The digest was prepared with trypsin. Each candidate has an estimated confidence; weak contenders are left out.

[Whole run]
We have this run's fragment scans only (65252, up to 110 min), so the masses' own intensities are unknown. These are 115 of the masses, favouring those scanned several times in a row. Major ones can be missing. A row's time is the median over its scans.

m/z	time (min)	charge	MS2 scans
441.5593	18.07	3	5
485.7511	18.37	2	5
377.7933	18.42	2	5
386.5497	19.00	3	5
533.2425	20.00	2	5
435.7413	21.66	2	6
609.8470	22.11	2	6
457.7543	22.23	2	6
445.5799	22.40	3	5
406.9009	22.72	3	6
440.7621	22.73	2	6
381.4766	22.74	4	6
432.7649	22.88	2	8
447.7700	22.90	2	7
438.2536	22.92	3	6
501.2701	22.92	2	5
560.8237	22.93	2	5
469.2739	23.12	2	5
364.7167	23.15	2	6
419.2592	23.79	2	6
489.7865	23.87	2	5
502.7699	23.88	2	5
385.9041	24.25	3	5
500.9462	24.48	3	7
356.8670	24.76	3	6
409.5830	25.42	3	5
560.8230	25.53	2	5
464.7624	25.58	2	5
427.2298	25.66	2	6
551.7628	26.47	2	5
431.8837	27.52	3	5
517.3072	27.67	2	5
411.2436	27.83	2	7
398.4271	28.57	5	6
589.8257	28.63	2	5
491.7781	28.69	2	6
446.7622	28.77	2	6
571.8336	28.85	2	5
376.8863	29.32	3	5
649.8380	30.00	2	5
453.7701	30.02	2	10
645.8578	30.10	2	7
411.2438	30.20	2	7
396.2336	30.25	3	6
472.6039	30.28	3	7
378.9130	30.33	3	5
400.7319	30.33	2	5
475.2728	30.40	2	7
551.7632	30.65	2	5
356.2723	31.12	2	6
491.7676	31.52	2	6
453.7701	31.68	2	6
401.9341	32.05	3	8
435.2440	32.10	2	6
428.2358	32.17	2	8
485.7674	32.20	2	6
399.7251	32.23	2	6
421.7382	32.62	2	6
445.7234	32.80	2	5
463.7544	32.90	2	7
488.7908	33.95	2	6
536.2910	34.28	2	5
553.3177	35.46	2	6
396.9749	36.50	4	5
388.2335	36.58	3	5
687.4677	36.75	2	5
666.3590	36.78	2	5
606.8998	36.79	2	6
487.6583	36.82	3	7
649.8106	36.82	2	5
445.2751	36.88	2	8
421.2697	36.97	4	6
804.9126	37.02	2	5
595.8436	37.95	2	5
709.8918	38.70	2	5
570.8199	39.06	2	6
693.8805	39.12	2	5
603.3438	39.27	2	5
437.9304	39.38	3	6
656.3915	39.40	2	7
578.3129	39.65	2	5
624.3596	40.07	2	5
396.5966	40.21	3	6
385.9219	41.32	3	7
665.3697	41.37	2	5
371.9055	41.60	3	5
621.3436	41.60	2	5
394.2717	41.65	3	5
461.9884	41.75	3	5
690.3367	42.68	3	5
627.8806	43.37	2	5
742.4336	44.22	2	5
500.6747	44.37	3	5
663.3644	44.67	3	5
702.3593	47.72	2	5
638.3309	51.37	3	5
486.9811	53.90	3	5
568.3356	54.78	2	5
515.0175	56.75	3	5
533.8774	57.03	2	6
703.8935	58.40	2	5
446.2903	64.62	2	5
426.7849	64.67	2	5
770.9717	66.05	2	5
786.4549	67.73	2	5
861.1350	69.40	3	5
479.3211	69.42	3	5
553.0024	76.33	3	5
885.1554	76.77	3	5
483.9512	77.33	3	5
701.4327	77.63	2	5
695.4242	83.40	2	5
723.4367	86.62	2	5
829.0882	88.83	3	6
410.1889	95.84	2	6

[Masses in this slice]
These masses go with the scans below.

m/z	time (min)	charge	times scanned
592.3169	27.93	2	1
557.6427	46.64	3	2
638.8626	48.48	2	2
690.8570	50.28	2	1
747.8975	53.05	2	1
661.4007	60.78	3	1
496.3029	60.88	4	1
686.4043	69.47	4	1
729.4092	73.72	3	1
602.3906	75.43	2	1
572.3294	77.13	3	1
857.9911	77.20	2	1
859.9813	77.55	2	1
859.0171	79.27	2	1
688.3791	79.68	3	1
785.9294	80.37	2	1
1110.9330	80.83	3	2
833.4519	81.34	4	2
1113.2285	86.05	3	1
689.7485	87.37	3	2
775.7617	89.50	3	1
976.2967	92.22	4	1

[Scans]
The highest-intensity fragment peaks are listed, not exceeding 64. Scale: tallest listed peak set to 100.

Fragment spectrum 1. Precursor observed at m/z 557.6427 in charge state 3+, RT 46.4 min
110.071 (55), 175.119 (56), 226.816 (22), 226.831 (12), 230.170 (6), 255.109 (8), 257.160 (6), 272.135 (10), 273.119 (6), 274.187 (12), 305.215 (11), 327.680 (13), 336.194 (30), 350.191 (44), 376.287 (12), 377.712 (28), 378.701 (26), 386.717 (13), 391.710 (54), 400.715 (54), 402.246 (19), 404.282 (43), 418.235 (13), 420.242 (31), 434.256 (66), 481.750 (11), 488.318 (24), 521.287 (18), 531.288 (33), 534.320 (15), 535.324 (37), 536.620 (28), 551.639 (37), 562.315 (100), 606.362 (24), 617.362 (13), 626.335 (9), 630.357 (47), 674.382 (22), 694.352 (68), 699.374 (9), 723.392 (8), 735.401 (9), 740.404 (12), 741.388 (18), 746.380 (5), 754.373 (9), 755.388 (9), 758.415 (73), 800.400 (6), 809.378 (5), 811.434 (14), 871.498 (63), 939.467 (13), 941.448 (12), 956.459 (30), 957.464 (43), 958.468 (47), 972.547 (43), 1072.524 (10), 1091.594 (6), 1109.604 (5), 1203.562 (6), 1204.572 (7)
Ranked matches: {"(+304.21)-EQHTLQVELNR": "99%"}
Interpreted peaks:
175.119: y1 +R
402.246: y3 +LN
531.288: y4 +E
630.357: y5 +V
758.415: y6 +Q
871.498: y7 +L
972.547: y8 +T
1109.604: y9 +H
434.256: b1 +(+304.21)-E
562.315: b2 +Q
699.374: b3 +H
350.191: b3++
400.715: b4++ +T
521.287: b6++ +LQ
272.135: y2-NH3
740.404: y6-H2O
741.388: y6-NH3
1091.594: y9-H2O
391.710: b4-H2O++
626.335: b8-H2O++
534.320: a2
551.639: prec-H2O+++
110.071: immonium H
305.215: cleaved tag

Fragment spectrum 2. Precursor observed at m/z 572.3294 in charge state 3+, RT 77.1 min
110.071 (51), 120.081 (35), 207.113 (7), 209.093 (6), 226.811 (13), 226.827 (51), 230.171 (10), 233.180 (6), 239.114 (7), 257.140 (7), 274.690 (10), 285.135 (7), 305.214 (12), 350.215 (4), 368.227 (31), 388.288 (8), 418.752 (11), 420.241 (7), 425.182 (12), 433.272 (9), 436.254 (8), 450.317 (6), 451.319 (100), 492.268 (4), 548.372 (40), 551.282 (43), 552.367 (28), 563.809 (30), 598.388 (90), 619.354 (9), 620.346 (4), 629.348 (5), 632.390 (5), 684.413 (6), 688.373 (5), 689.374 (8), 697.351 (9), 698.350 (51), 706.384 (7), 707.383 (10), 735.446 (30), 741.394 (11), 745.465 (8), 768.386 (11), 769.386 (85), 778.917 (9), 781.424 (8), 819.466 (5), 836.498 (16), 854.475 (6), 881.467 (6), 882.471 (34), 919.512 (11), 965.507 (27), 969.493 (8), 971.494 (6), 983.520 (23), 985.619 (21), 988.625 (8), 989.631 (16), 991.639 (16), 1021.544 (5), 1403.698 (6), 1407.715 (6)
Ranked matches: {"(+304.21)-QWSLSNFPK(+304.21)": "98%"}
Interpreted peaks:
451.319: y1 +K(+304.21)
548.372: y2 +P
274.690: y2++
433.272: b1 +(+304.21)-Q
619.354: b2 +W
706.384: b3 +S
819.466: b4 +L
688.373: b3-H2O
120.081: immonium F
305.214: cleaved tag

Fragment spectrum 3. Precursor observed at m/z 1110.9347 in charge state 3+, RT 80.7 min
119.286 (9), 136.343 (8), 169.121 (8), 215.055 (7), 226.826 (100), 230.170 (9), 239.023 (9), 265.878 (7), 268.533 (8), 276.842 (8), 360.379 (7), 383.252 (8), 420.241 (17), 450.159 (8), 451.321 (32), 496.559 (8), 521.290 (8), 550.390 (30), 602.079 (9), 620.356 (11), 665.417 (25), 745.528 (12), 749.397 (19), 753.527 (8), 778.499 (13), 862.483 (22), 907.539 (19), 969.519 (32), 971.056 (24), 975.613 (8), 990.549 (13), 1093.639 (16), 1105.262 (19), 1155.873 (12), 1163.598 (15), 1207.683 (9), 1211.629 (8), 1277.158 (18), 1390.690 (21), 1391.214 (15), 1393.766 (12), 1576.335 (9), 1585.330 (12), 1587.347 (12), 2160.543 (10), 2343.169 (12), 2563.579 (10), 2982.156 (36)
Ranked matches: {"(+304.21)-DTVEIQGEVDK(+304.21)DWNSVEIDVK(+304.21)": "99%"}
Interpreted peaks:
451.321: y1 +K(+304.21)
550.390: y2 +V
665.417: y3 +D
778.499: y4 +I
907.539: y5 +E
1093.639: y7 +SV
1207.683: y8 +N
1393.766: y9 +W
971.056: y11++ +K(+304.21)D
420.241: b1 +(+304.21)-D
521.290: b2 +T
620.356: b3 +V
749.397: b4 +E
862.483: b5 +I
990.549: b6 +Q
1390.690: b10
969.519: b12++ +K(+304.21)D
1277.158: b17++
1391.214: b19++ +ID
1105.262: prec-NH3+++

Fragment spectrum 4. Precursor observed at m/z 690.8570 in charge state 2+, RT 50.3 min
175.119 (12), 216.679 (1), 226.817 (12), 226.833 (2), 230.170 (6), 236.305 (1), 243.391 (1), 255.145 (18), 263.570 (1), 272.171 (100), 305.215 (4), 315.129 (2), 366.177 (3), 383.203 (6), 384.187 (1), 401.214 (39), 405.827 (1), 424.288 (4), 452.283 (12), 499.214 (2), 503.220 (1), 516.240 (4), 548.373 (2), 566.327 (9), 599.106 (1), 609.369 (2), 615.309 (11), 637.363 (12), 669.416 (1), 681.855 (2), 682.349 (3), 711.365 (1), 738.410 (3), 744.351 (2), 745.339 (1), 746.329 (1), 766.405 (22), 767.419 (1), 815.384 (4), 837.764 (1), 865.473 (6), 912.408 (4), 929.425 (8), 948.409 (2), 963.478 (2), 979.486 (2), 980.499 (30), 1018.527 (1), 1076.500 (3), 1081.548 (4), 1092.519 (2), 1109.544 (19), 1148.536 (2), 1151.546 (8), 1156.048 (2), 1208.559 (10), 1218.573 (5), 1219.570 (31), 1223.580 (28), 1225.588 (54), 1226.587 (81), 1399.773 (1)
Ranked matches: {"(+304.21)-FNAEVDEPR": "99%"}
Interpreted peaks:
175.119: y1 +R
272.171: y2 +P
401.214: y3 +E
516.240: y4 +D
615.309: y5 +V
744.351: y6 +E
815.384: y7 +A
929.425: y8 +N
452.283: b1 +(+304.21)-F
566.327: b2 +N
637.363: b3 +A
766.405: b4 +E
865.473: b5 +V
980.499: b6 +D
1109.544: b7 +E
255.145: y2-NH3
383.203: y3-H2O
384.187: y3-NH3
499.214: y4-NH3
912.408: y8-NH3
963.478: b6-NH3
1092.519: b7-NH3
424.288: a1
609.369: a3
738.410: a4
1081.548: a7
681.855: prec-H2O++
682.349: prec-NH3++
315.129: internal NAE
305.215: cleaved tag

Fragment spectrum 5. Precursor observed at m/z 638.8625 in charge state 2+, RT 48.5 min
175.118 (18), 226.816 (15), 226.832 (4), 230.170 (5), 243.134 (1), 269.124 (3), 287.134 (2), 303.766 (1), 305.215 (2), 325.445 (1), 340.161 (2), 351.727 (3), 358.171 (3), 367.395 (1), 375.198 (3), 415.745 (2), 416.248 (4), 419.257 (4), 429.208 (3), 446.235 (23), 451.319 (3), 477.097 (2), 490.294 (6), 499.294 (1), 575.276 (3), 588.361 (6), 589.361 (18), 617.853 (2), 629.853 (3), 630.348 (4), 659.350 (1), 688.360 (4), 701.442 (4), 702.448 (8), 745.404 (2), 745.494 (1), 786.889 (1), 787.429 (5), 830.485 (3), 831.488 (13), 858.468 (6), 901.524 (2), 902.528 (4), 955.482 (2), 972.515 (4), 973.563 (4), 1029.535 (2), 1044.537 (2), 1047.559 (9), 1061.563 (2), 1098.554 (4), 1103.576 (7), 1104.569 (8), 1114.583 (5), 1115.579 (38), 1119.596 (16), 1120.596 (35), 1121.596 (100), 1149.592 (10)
Ranked matches: {"(+304.21)-NAVIEAAER": "99%"}
Interpreted peaks:
175.118: y1 +R
375.198: y3 +AE
446.235: y4 +A
575.276: y5 +E
688.360: y6 +I
787.429: y7 +V
858.468: y8 +A
419.257: b1 +(+304.21)-N
490.294: b2 +A
589.361: b3 +V
702.448: b4 +I
831.488: b5 +E
902.528: b6 +A
973.563: b7 +A
287.134: y2-NH3
358.171: y3-NH3
429.208: y4-NH3
629.853: prec-H2O++
630.348: prec-NH3++
305.215: cleaved tag

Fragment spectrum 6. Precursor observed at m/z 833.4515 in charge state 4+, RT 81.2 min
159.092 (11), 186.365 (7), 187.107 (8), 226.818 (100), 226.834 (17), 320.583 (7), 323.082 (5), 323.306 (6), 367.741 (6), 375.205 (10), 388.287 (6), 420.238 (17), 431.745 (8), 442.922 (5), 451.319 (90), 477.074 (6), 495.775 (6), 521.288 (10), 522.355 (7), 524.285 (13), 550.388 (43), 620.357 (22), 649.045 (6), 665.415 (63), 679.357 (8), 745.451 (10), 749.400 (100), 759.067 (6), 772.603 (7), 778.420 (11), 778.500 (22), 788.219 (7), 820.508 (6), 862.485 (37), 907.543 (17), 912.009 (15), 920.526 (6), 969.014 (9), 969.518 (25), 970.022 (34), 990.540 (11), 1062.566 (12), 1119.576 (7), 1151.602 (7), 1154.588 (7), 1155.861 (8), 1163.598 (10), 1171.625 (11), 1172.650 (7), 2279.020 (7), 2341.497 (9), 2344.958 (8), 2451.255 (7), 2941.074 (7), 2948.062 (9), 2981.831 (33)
The same neutral mass as scan 3, in a different charge state. Recurring here: that scan's b5, b6, b12++, y1, y2, y3, y4 and y5.
Ranked matches: {"(+304.21)-DTVEIQGEVDK(+304.21)DWNSVEIDVK(+304.21)": "99%"}
Interpreted peaks:
451.319: y1 +K(+304.21)
550.388: y2 +V
665.415: y3 +D
778.500: y4 +I
907.543: y5 +E
420.238: b1 +(+304.21)-D
521.288: b2 +T
620.357: b3 +V
749.400: b4 +E
862.485: b5 +I
990.540: b6 +Q
912.009: b11++
969.518: b12++ +D
1062.566: b13++ +W
1119.576: b14++ +N
1154.588: b15-NH3++
187.107: internal SV
159.092: immonium W
970.022: b12++ isotope

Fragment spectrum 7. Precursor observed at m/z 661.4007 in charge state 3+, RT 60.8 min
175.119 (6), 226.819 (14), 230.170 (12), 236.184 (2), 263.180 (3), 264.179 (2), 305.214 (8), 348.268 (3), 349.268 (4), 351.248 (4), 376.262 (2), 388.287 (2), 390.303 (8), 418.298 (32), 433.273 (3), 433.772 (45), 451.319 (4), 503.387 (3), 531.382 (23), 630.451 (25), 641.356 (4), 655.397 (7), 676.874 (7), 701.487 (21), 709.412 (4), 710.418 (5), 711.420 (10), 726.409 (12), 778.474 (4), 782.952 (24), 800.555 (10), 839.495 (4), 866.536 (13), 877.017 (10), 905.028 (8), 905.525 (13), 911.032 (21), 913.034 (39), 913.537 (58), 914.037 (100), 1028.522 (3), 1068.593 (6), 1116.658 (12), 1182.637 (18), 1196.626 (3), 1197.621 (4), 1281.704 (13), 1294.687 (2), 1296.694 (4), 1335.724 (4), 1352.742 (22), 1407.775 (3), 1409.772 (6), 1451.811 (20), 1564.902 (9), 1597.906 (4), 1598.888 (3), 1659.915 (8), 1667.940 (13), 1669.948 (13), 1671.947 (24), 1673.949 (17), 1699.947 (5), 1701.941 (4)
Ranked matches: {"(+304.21)-LIVAVNSDASTK(+304.21)R": "99%"}
Interpreted peaks:
175.119: y1 +R
866.536: y5
433.772: y5++
1068.593: y7 +SD
1182.637: y8 +N
1281.704: y9 +V
641.356: y9++
1352.742: y10 +A
676.874: y10++
1451.811: y11 +V
726.409: y11++
1564.902: y12 +I
782.952: y12++
418.298: b1 +(+304.21)-L
531.382: b2 +I
630.451: b3 +V
701.487: b4 +A
800.555: b5 +V
1116.658: b8 +NSD
778.474: y4-NH3
1335.724: y10-NH3
390.303: a1
503.387: a2
655.397: prec-H2O+++
305.214: cleaved tag

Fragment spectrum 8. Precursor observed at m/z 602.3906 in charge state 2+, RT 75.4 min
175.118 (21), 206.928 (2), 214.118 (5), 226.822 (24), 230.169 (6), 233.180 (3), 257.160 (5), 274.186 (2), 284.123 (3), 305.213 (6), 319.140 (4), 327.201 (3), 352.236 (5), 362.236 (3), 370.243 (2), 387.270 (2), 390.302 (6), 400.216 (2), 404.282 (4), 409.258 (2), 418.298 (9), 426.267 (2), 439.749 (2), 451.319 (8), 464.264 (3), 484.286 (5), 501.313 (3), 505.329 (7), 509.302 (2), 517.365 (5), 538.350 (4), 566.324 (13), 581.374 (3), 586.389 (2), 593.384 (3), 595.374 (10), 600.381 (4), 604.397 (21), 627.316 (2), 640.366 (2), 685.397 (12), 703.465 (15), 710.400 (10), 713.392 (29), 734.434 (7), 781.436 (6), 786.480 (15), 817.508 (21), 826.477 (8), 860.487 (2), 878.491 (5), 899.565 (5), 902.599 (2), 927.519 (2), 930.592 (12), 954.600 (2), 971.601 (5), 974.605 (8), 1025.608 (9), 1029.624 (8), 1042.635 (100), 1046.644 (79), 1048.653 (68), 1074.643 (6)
Ranked matches: {"(+304.21)-LSVVNLVR": "99%"}
Interpreted peaks:
175.118: y1 +R
274.186: y2 +V
387.270: y3 +L
501.313: y4 +N
600.381: y5 +V
786.480: y7 +SV
418.298: b1 +(+304.21)-L
505.329: b2 +S
604.397: b3 +V
703.465: b4 +V
817.508: b5 +N
930.592: b6 +L
257.160: y2-NH3
370.243: y3-NH3
484.286: y4-NH3
586.389: b3-H2O
390.302: a1
902.599: a6
593.384: prec-H2O++
327.201: internal VNL
400.216: internal SVVN
426.267: internal VVNL
305.213: cleaved tag

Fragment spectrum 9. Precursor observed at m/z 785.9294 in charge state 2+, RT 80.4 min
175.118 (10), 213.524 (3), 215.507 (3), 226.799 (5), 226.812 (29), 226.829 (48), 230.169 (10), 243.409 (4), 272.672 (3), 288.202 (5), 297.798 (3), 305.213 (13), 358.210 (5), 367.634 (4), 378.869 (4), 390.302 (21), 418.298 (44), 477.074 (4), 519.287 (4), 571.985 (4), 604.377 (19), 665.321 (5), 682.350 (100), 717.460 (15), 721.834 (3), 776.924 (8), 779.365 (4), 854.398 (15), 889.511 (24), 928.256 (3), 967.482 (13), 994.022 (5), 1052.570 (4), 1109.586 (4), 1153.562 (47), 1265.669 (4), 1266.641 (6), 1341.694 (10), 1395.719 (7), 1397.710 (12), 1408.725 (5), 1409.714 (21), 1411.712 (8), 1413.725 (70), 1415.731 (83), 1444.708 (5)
Ranked matches: {"(+304.21)-IWLGDYGSSLR": "99%"}
Interpreted peaks:
175.118: y1 +R
288.202: y2 +L
519.287: y5 +GSS
682.350: y6 +Y
854.398: y8 +GD
967.482: y9 +L
1153.562: y10 +W
418.298: b1 +(+304.21)-I
604.377: b2 +W
717.460: b3 +L
889.511: b5 +GD
1052.570: b6 +Y
1109.586: b7 +G
358.210: y3-NH3
665.321: y6-NH3
779.365: y7-H2O
390.302: a1
776.924: prec-H2O++
305.213: cleaved tag

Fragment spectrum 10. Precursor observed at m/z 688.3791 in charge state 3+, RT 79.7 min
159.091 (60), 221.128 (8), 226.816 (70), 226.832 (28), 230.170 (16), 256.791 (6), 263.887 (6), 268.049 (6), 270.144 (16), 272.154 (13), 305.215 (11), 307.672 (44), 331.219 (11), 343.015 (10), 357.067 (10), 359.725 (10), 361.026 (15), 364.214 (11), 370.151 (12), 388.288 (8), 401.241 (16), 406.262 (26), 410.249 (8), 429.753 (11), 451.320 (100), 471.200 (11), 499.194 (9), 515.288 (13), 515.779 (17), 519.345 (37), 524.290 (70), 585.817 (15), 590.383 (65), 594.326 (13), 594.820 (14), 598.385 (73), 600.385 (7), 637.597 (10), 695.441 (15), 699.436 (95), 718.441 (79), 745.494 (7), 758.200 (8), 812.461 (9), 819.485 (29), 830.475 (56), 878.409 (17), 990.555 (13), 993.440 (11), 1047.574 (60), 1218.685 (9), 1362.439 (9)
Ranked matches: {"(+304.21)-TLAQTGNGWMTFK(+304.21)": "99%"}
Interpreted peaks:
451.320: y1 +K(+304.21)
598.385: y2 +F
699.436: y3 +T
830.475: y4 +M
406.262: b1 +(+304.21)-T
519.345: b2 +L
590.383: b3 +A
718.441: b4 +Q
819.485: b5 +T
990.555: b7 +GN
1047.574: b8 +G
812.461: y4-H2O
159.091: immonium W
305.215: cleaved tag

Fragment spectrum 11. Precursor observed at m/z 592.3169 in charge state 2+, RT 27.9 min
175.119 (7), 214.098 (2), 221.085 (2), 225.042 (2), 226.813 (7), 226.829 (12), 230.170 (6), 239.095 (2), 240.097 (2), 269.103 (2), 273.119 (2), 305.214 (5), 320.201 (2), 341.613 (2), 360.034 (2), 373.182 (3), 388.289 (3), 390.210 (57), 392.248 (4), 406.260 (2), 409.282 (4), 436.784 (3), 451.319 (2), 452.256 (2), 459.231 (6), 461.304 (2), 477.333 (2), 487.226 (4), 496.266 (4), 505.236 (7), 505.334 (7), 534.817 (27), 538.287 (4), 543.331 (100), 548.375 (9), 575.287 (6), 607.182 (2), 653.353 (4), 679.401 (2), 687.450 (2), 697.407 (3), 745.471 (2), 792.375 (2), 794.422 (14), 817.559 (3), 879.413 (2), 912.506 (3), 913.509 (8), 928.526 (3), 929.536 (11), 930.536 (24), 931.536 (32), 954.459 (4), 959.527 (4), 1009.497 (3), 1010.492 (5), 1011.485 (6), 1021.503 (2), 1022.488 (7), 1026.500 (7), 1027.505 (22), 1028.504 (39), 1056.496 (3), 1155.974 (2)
Ranked matches: {"(+304.21)-SISSN(+0.98)GGTR": "95%"}
Interpreted peaks:
175.119: y1 +R
390.210: y4 +GGT
505.236: y5 +N(+0.98)
792.375: y8 +ISS
392.248: b1 +(+304.21)-S
505.334: b2 +I
679.401: b4 +SS
794.422: b5 +N(+0.98)
1009.497: b8 +GGT
373.182: y4-NH3
487.226: y5-H2O
477.333: a2
305.214: cleaved tag

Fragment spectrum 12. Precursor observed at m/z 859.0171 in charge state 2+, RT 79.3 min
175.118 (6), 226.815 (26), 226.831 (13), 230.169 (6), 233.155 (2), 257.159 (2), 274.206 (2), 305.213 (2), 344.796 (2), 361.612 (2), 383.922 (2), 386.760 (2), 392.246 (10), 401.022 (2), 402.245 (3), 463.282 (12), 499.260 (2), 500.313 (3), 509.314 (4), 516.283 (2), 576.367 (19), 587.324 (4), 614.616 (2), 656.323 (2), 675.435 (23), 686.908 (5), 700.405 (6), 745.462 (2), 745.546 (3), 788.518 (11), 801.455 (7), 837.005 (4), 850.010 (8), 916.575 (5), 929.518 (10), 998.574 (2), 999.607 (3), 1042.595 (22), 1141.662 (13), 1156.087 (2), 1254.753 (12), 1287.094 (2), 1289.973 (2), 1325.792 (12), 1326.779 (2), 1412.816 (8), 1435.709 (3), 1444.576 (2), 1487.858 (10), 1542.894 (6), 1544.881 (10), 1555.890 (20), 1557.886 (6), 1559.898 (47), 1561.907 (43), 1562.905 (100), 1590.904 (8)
Ranked matches: {"(+304.21)-SALVIQTLANGAVR": "99%"}
Interpreted peaks:
175.118: y1 +R
402.245: y4 +GAV
516.283: y5 +N
587.324: y6 +A
700.405: y7 +L
801.455: y8 +T
929.518: y9 +Q
1042.595: y10 +I
1141.662: y11 +V
1254.753: y12 +L
1325.792: y13 +A
392.246: b1 +(+304.21)-S
463.282: b2 +A
576.367: b3 +L
675.435: b4 +V
788.518: b5 +I
916.575: b6 +Q
257.159: y2-NH3
499.260: y5-NH3
999.607: b7-H2O
850.010: prec-H2O++
305.213: cleaved tag

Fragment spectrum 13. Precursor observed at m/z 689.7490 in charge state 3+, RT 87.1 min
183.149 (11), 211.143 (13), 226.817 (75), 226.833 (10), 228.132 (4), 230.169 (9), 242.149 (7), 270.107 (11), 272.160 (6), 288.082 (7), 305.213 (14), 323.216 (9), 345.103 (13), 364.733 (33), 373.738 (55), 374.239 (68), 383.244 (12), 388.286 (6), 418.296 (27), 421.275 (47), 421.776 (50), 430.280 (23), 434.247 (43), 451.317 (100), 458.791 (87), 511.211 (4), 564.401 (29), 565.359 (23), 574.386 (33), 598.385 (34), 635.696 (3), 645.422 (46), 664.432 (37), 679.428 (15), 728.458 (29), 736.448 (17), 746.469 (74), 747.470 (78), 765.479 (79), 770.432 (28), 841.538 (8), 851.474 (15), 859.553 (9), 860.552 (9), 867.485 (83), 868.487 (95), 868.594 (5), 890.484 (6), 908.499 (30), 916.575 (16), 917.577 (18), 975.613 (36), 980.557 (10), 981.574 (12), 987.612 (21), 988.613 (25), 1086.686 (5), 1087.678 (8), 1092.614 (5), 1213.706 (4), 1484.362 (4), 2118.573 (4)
Ranked matches: {"(+304.21)-IFVTPIIAGN(+0.98)GDIK(+304.21)": "99%"}
Interpreted peaks:
451.317: y1 +K(+304.21)
564.401: y2 +I
679.428: y3 +D
736.448: y4 +G
851.474: y5 +N(+0.98)
908.499: y6 +G
1092.614: y8 +IA
418.296: b1 +(+304.21)-I
565.359: b2 +F
664.432: b3 +V
765.479: b4 +T
975.613: b6 +PI
890.484: y6-H2O
747.470: b4-H2O
242.149: internal IAG
288.082: internal N(+0.98)GD
345.103: internal GN(+0.98)GD
305.213: cleaved tag

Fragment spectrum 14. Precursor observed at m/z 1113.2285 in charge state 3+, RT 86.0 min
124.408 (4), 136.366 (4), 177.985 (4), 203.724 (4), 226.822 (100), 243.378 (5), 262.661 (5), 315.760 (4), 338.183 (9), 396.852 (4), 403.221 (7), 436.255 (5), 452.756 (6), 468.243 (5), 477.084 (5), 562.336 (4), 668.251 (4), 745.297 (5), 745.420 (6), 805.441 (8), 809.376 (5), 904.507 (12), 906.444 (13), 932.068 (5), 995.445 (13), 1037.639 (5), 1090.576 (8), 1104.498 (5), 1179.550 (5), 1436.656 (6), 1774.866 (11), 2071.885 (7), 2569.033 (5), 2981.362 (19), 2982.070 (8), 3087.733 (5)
Ranked matches: {"(+304.21)-VSEQGVGELTASTPLQEQAIADALDGDYR": "90%"}
Interpreted peaks:
338.183: y2 +YR
809.376: y7
995.445: y9 +AD
1179.550: y11 +AI
1436.656: y13 +EQ
1774.866: y16 +PLQ
805.441: b5
904.507: b6 +V
1090.576: b8 +GE
468.243: internal PLQE

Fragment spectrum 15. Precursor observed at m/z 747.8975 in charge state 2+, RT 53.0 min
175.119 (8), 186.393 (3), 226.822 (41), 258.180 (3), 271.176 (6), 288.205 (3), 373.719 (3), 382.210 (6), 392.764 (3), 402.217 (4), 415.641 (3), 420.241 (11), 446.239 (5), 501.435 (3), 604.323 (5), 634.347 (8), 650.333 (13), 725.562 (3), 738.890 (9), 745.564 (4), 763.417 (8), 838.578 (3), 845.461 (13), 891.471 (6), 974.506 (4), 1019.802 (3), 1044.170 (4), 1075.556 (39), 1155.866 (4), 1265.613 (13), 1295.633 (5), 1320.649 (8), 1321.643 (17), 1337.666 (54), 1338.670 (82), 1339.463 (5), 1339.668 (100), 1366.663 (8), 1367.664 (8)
Ranked matches: {"(+304.21)-DTELQGQMLR": "99%"}
Interpreted peaks:
175.119: y1 +R
288.205: y2 +L
604.323: y5 +GQM
845.461: y7 +LQ
974.506: y8 +E
1075.556: y9 +T
420.241: b1 +(+304.21)-D
650.333: b3 +TE
763.417: b4 +L
891.471: b5 +Q
271.176: y2-NH3
402.217: y3-NH3
738.890: prec-H2O++

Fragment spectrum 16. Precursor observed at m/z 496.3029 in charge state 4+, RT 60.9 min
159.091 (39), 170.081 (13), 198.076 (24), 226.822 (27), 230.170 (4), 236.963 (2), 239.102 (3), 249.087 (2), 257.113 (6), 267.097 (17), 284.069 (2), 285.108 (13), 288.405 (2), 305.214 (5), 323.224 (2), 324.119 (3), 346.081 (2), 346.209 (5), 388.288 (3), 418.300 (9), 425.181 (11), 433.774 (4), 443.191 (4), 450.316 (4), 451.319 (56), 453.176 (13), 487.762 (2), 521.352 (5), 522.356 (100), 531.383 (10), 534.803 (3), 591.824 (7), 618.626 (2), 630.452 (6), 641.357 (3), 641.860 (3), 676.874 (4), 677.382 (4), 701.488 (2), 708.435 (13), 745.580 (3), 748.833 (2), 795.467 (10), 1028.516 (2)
The same neutral mass as scan 7, at another charge and at about the same time. The peaks in common include scan 7's b1, b2, b3, b4, y5++, y9++ and y10++.
Ranked matches: {"(+304.21)-LIVAVNSDASTK(+304.21)R": "90%"}
Interpreted peaks:
433.774: y5++
534.803: y7++ +SD
591.824: y8++ +N
641.357: y9++ +V
676.874: y10++ +A
418.300: b1 +(+304.21)-L
531.383: b2 +I
630.452: b3 +V
701.488: b4 +A
305.214: cleaved tag
641.860: y9++ isotope
677.382: y10++ isotope

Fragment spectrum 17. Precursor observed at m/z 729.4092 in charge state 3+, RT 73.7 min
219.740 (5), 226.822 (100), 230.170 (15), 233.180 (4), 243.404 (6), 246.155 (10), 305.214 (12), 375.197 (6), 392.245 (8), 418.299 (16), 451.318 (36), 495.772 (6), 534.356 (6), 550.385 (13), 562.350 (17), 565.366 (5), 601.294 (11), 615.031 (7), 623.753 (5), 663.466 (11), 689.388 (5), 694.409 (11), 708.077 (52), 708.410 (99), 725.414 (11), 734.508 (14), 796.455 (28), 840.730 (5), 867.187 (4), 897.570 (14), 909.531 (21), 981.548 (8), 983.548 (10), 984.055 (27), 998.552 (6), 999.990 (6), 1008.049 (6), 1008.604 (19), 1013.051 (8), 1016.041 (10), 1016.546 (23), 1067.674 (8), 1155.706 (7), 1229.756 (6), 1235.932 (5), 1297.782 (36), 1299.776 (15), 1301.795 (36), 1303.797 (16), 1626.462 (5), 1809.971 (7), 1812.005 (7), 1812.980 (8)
Ranked matches: {"(+304.21)-IFEAIM(+15.99)AGK(+304.21)PEEAR": "90%"}
Interpreted peaks:
246.155: y2 +AR
375.197: y3 +E
601.294: y5 +PE
418.299: b1 +(+304.21)-I
565.366: b2 +F
694.409: b3 +E
1812.005: b11
708.077: prec-CH4SO+++
305.214: cleaved tag
708.410: prec-CH4SO+++ isotope
Probably mixed in: (+304.21)-SGIYALVK(+304.21) [z=2] - y1 451.318, y2 550.385, b3 562.350, b4 725.414, y4 734.508, b5 796.455, y5 897.570, b6 909.531, b7 1008.604, y7 1067.674

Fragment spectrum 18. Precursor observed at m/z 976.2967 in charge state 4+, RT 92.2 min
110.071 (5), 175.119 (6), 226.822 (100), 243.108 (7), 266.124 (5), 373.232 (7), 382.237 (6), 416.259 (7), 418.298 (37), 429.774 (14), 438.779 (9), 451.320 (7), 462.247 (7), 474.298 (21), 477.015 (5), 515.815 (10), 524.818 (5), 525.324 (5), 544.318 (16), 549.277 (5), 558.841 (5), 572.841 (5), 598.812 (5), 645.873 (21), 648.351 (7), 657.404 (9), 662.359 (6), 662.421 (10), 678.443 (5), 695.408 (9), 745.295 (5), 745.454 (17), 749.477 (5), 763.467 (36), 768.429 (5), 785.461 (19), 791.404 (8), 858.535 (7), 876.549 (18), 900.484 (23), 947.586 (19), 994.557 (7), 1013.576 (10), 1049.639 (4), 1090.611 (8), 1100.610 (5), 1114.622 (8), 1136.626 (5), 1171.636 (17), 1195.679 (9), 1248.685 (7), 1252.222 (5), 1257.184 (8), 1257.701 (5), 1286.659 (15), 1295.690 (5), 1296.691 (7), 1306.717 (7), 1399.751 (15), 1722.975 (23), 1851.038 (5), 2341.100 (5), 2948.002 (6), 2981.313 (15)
Ranked matches: {"(+304.21)-LPFTLATNQVEISPVHQPLLLDGTLDQLQQLR": "99%"}
Interpreted peaks:
175.119: y1 +R
416.259: y3 +QL
544.318: y4 +Q
657.404: y5 +L
785.461: y6 +Q
900.484: y7 +D
1013.576: y8 +L
1114.622: y9 +T
1171.636: y10 +G
1286.659: y11 +D
1399.751: y12 +L
1722.975: y15 +PLL
1851.038: y16 +Q
994.557: y17++ +H
1257.184: y22++
1306.717: y23++ +V
418.298: b1 +(+304.21)-L
662.421: b3 +PF
763.467: b4 +T
876.549: b5 +L
947.586: b6 +A
1090.611: b17++
1195.679: b19++ +PL
1252.222: b20++ +L
768.429: y6-NH3
1248.685: y22-NH3++
745.454: b4-H2O
858.535: b5-H2O
243.108: internal NQ
266.124: internal HQ
462.247: internal PVHQ
110.071: immonium H

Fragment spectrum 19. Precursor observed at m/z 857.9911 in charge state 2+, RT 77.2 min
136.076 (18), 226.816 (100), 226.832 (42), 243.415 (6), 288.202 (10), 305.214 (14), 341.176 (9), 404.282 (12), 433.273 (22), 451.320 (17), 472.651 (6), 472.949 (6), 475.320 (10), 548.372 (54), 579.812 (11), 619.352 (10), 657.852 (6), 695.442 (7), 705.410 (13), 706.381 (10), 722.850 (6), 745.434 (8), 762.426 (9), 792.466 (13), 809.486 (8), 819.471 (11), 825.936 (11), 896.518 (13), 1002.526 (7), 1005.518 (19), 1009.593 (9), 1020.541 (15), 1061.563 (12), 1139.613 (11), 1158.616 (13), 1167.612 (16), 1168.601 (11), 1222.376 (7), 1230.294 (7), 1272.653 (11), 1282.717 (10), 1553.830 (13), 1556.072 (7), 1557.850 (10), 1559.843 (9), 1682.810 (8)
The same neutral mass as scan 2, in a different charge state and at about the same time. Recurring here: scan 2's b1, b2, b3, b4, y1 and y2.
Ranked matches: {"(+304.21)-QWSLSNFPK(+304.21)": "99%"}
Interpreted peaks:
451.320: y1 +K(+304.21)
548.372: y2 +P
695.442: y3 +F
809.486: y4 +N
896.518: y5 +S
1009.593: y6 +L
1282.717: y8 +WS
433.273: b1 +(+304.21)-Q
619.352: b2 +W
706.381: b3 +S
819.471: b4 +L
1020.541: b6 +SN
1167.612: b7 +F
792.466: y4-NH3
1002.526: b6-H2O
1139.613: a7
305.214: cleaved tag

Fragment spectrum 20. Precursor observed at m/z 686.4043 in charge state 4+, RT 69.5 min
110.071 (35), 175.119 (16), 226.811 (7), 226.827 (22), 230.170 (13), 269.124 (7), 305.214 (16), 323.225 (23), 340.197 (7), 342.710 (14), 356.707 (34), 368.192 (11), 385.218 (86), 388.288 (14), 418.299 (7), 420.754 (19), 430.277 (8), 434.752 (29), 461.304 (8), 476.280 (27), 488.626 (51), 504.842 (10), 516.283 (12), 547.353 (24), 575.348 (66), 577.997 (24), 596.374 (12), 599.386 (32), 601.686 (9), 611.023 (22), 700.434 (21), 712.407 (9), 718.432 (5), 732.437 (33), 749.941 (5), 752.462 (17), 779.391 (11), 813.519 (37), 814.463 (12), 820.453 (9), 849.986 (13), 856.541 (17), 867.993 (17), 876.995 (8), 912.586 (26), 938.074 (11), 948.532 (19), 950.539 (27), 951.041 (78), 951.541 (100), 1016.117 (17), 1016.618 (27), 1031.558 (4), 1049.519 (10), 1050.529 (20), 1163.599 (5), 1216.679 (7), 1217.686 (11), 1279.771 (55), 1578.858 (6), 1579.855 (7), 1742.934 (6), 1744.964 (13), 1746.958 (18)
Ranked matches: {"(+304.21)-GNVHGVYK(+304.21)PGNVVLTPTILR": "90%"}
Interpreted peaks:
175.119: y1 +R
599.386: y5
700.434: y6 +T
813.519: y7 +L
912.586: y8 +V
1279.771: y12
856.541: y13++ +K(+304.21)
938.074: y14++ +Y
1016.117: y16++ +GV
476.280: b2 +(+304.21)-GN
575.348: b3 +V
712.407: b4 +H
356.707: b4++
385.218: b5++ +G
434.752: b6++ +V
1031.558: b7 +Y
516.283: b7++
732.437: b8++ +K(+304.21)
488.626: b8+++
577.997: b11+++ +PGN
611.023: b12+++ +V
547.353: a3
269.124: internal PGN
368.192: internal PGNV
596.374: internal YK(+304.21)
752.462: internal GVYK(+304.21)
110.071: immonium H
305.214: cleaved tag
1016.618: y16++ isotope

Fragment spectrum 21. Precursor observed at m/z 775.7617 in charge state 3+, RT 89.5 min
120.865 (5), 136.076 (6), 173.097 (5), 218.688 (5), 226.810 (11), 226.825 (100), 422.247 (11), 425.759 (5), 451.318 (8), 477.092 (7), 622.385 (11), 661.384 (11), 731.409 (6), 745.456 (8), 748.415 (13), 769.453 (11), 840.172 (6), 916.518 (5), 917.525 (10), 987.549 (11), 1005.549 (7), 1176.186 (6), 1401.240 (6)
Ranked matches: {"(+304.21)-EAGVSIGSLYQFFGNK(+304.21)": "90%"}
Interpreted peaks:
451.318: y1 +K(+304.21)
622.385: y3 +GN
769.453: y4 +F
916.518: y5 +F
661.384: b4
748.415: b5 +S
1005.549: b8 +IGS
987.549: b8-H2O
136.076: immonium Y

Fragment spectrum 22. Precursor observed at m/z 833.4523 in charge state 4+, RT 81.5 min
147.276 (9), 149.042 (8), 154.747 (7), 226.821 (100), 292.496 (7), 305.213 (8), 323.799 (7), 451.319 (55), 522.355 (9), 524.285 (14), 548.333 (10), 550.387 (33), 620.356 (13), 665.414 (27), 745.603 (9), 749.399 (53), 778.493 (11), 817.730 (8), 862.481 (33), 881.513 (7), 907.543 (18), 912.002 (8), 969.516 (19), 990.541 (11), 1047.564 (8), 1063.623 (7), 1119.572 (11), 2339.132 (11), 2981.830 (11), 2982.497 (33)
The same neutral mass as scan 3, at another charge. Recurring here: scan 3's b5, b6, b12++, y1, y2, y3, y4 and y5.
Ranked matches: {"(+304.21)-DTVEIQGEVDK(+304.21)DWNSVEIDVK(+304.21)": "99%"}
Interpreted peaks:
451.319: y1 +K(+304.21)
550.387: y2 +V
665.414: y3 +D
778.493: y4 +I
907.543: y5 +E
620.356: b3 +(+304.21)-DTV
749.399: b4 +E
862.481: b5 +I
990.541: b6 +Q
1047.564: b7 +G
912.002: b11++
969.516: b12++ +D
1119.572: b14++ +WN
548.333: internal DK(+304.21)
305.213: cleaved tag

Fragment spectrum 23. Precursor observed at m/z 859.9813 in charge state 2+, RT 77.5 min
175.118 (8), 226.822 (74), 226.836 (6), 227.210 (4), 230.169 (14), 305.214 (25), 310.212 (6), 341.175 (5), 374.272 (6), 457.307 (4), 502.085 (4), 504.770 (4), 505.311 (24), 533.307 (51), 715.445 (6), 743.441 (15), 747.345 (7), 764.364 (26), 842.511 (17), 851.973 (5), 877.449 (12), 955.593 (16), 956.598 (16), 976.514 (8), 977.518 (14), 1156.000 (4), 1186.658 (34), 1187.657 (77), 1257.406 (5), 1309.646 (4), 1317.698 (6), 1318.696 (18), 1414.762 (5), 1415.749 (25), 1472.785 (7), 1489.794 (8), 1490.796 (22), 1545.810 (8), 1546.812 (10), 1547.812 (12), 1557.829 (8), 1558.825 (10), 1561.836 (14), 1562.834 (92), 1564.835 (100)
Ranked matches: unidentified

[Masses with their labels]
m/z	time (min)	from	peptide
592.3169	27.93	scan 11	(+304.21)-SISSN(+0.98)GGTR
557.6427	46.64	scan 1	(+304.21)-EQHTLQVELNR
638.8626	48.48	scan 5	(+304.21)-NAVIEAAER
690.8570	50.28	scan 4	(+304.21)-FNAEVDEPR
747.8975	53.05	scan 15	(+304.21)-DTELQGQMLR
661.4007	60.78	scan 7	(+304.21)-LIVAVNSDASTK(+304.21)R
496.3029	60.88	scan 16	(+304.21)-LIVAVNSDASTK(+304.21)R
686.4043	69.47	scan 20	(+304.21)-GNVHGVYK(+304.21)PGNVVLTPTILR
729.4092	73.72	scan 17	(+304.21)-IFEAIM(+15.99)AGK(+304.21)PEEAR
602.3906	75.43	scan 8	(+304.21)-LSVVNLVR
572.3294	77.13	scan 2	(+304.21)-QWSLSNFPK(+304.21)
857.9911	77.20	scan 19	(+304.21)-QWSLSNFPK(+304.21)
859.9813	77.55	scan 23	unassigned
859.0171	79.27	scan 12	(+304.21)-SALVIQTLANGAVR
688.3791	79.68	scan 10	(+304.21)-TLAQTGNGWMTFK(+304.21)
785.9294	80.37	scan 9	(+304.21)-IWLGDYGSSLR
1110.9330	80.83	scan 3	(+304.21)-DTVEIQGEVDK(+304.21)DWNSVEIDVK(+304.21)
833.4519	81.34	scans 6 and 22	(+304.21)-DTVEIQGEVDK(+304.21)DWNSVEIDVK(+304.21)
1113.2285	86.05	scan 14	(+304.21)-VSEQGVGELTASTPLQEQAIADALDGDYR
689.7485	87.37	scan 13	(+304.21)-IFVTPIIAGN(+0.98)GDIK(+304.21)
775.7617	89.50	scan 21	(+304.21)-EAGVSIGSLYQFFGNK(+304.21)
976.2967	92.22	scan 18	(+304.21)-LPFTLATNQVEISPVHQPLLLDGTLDQLQQLR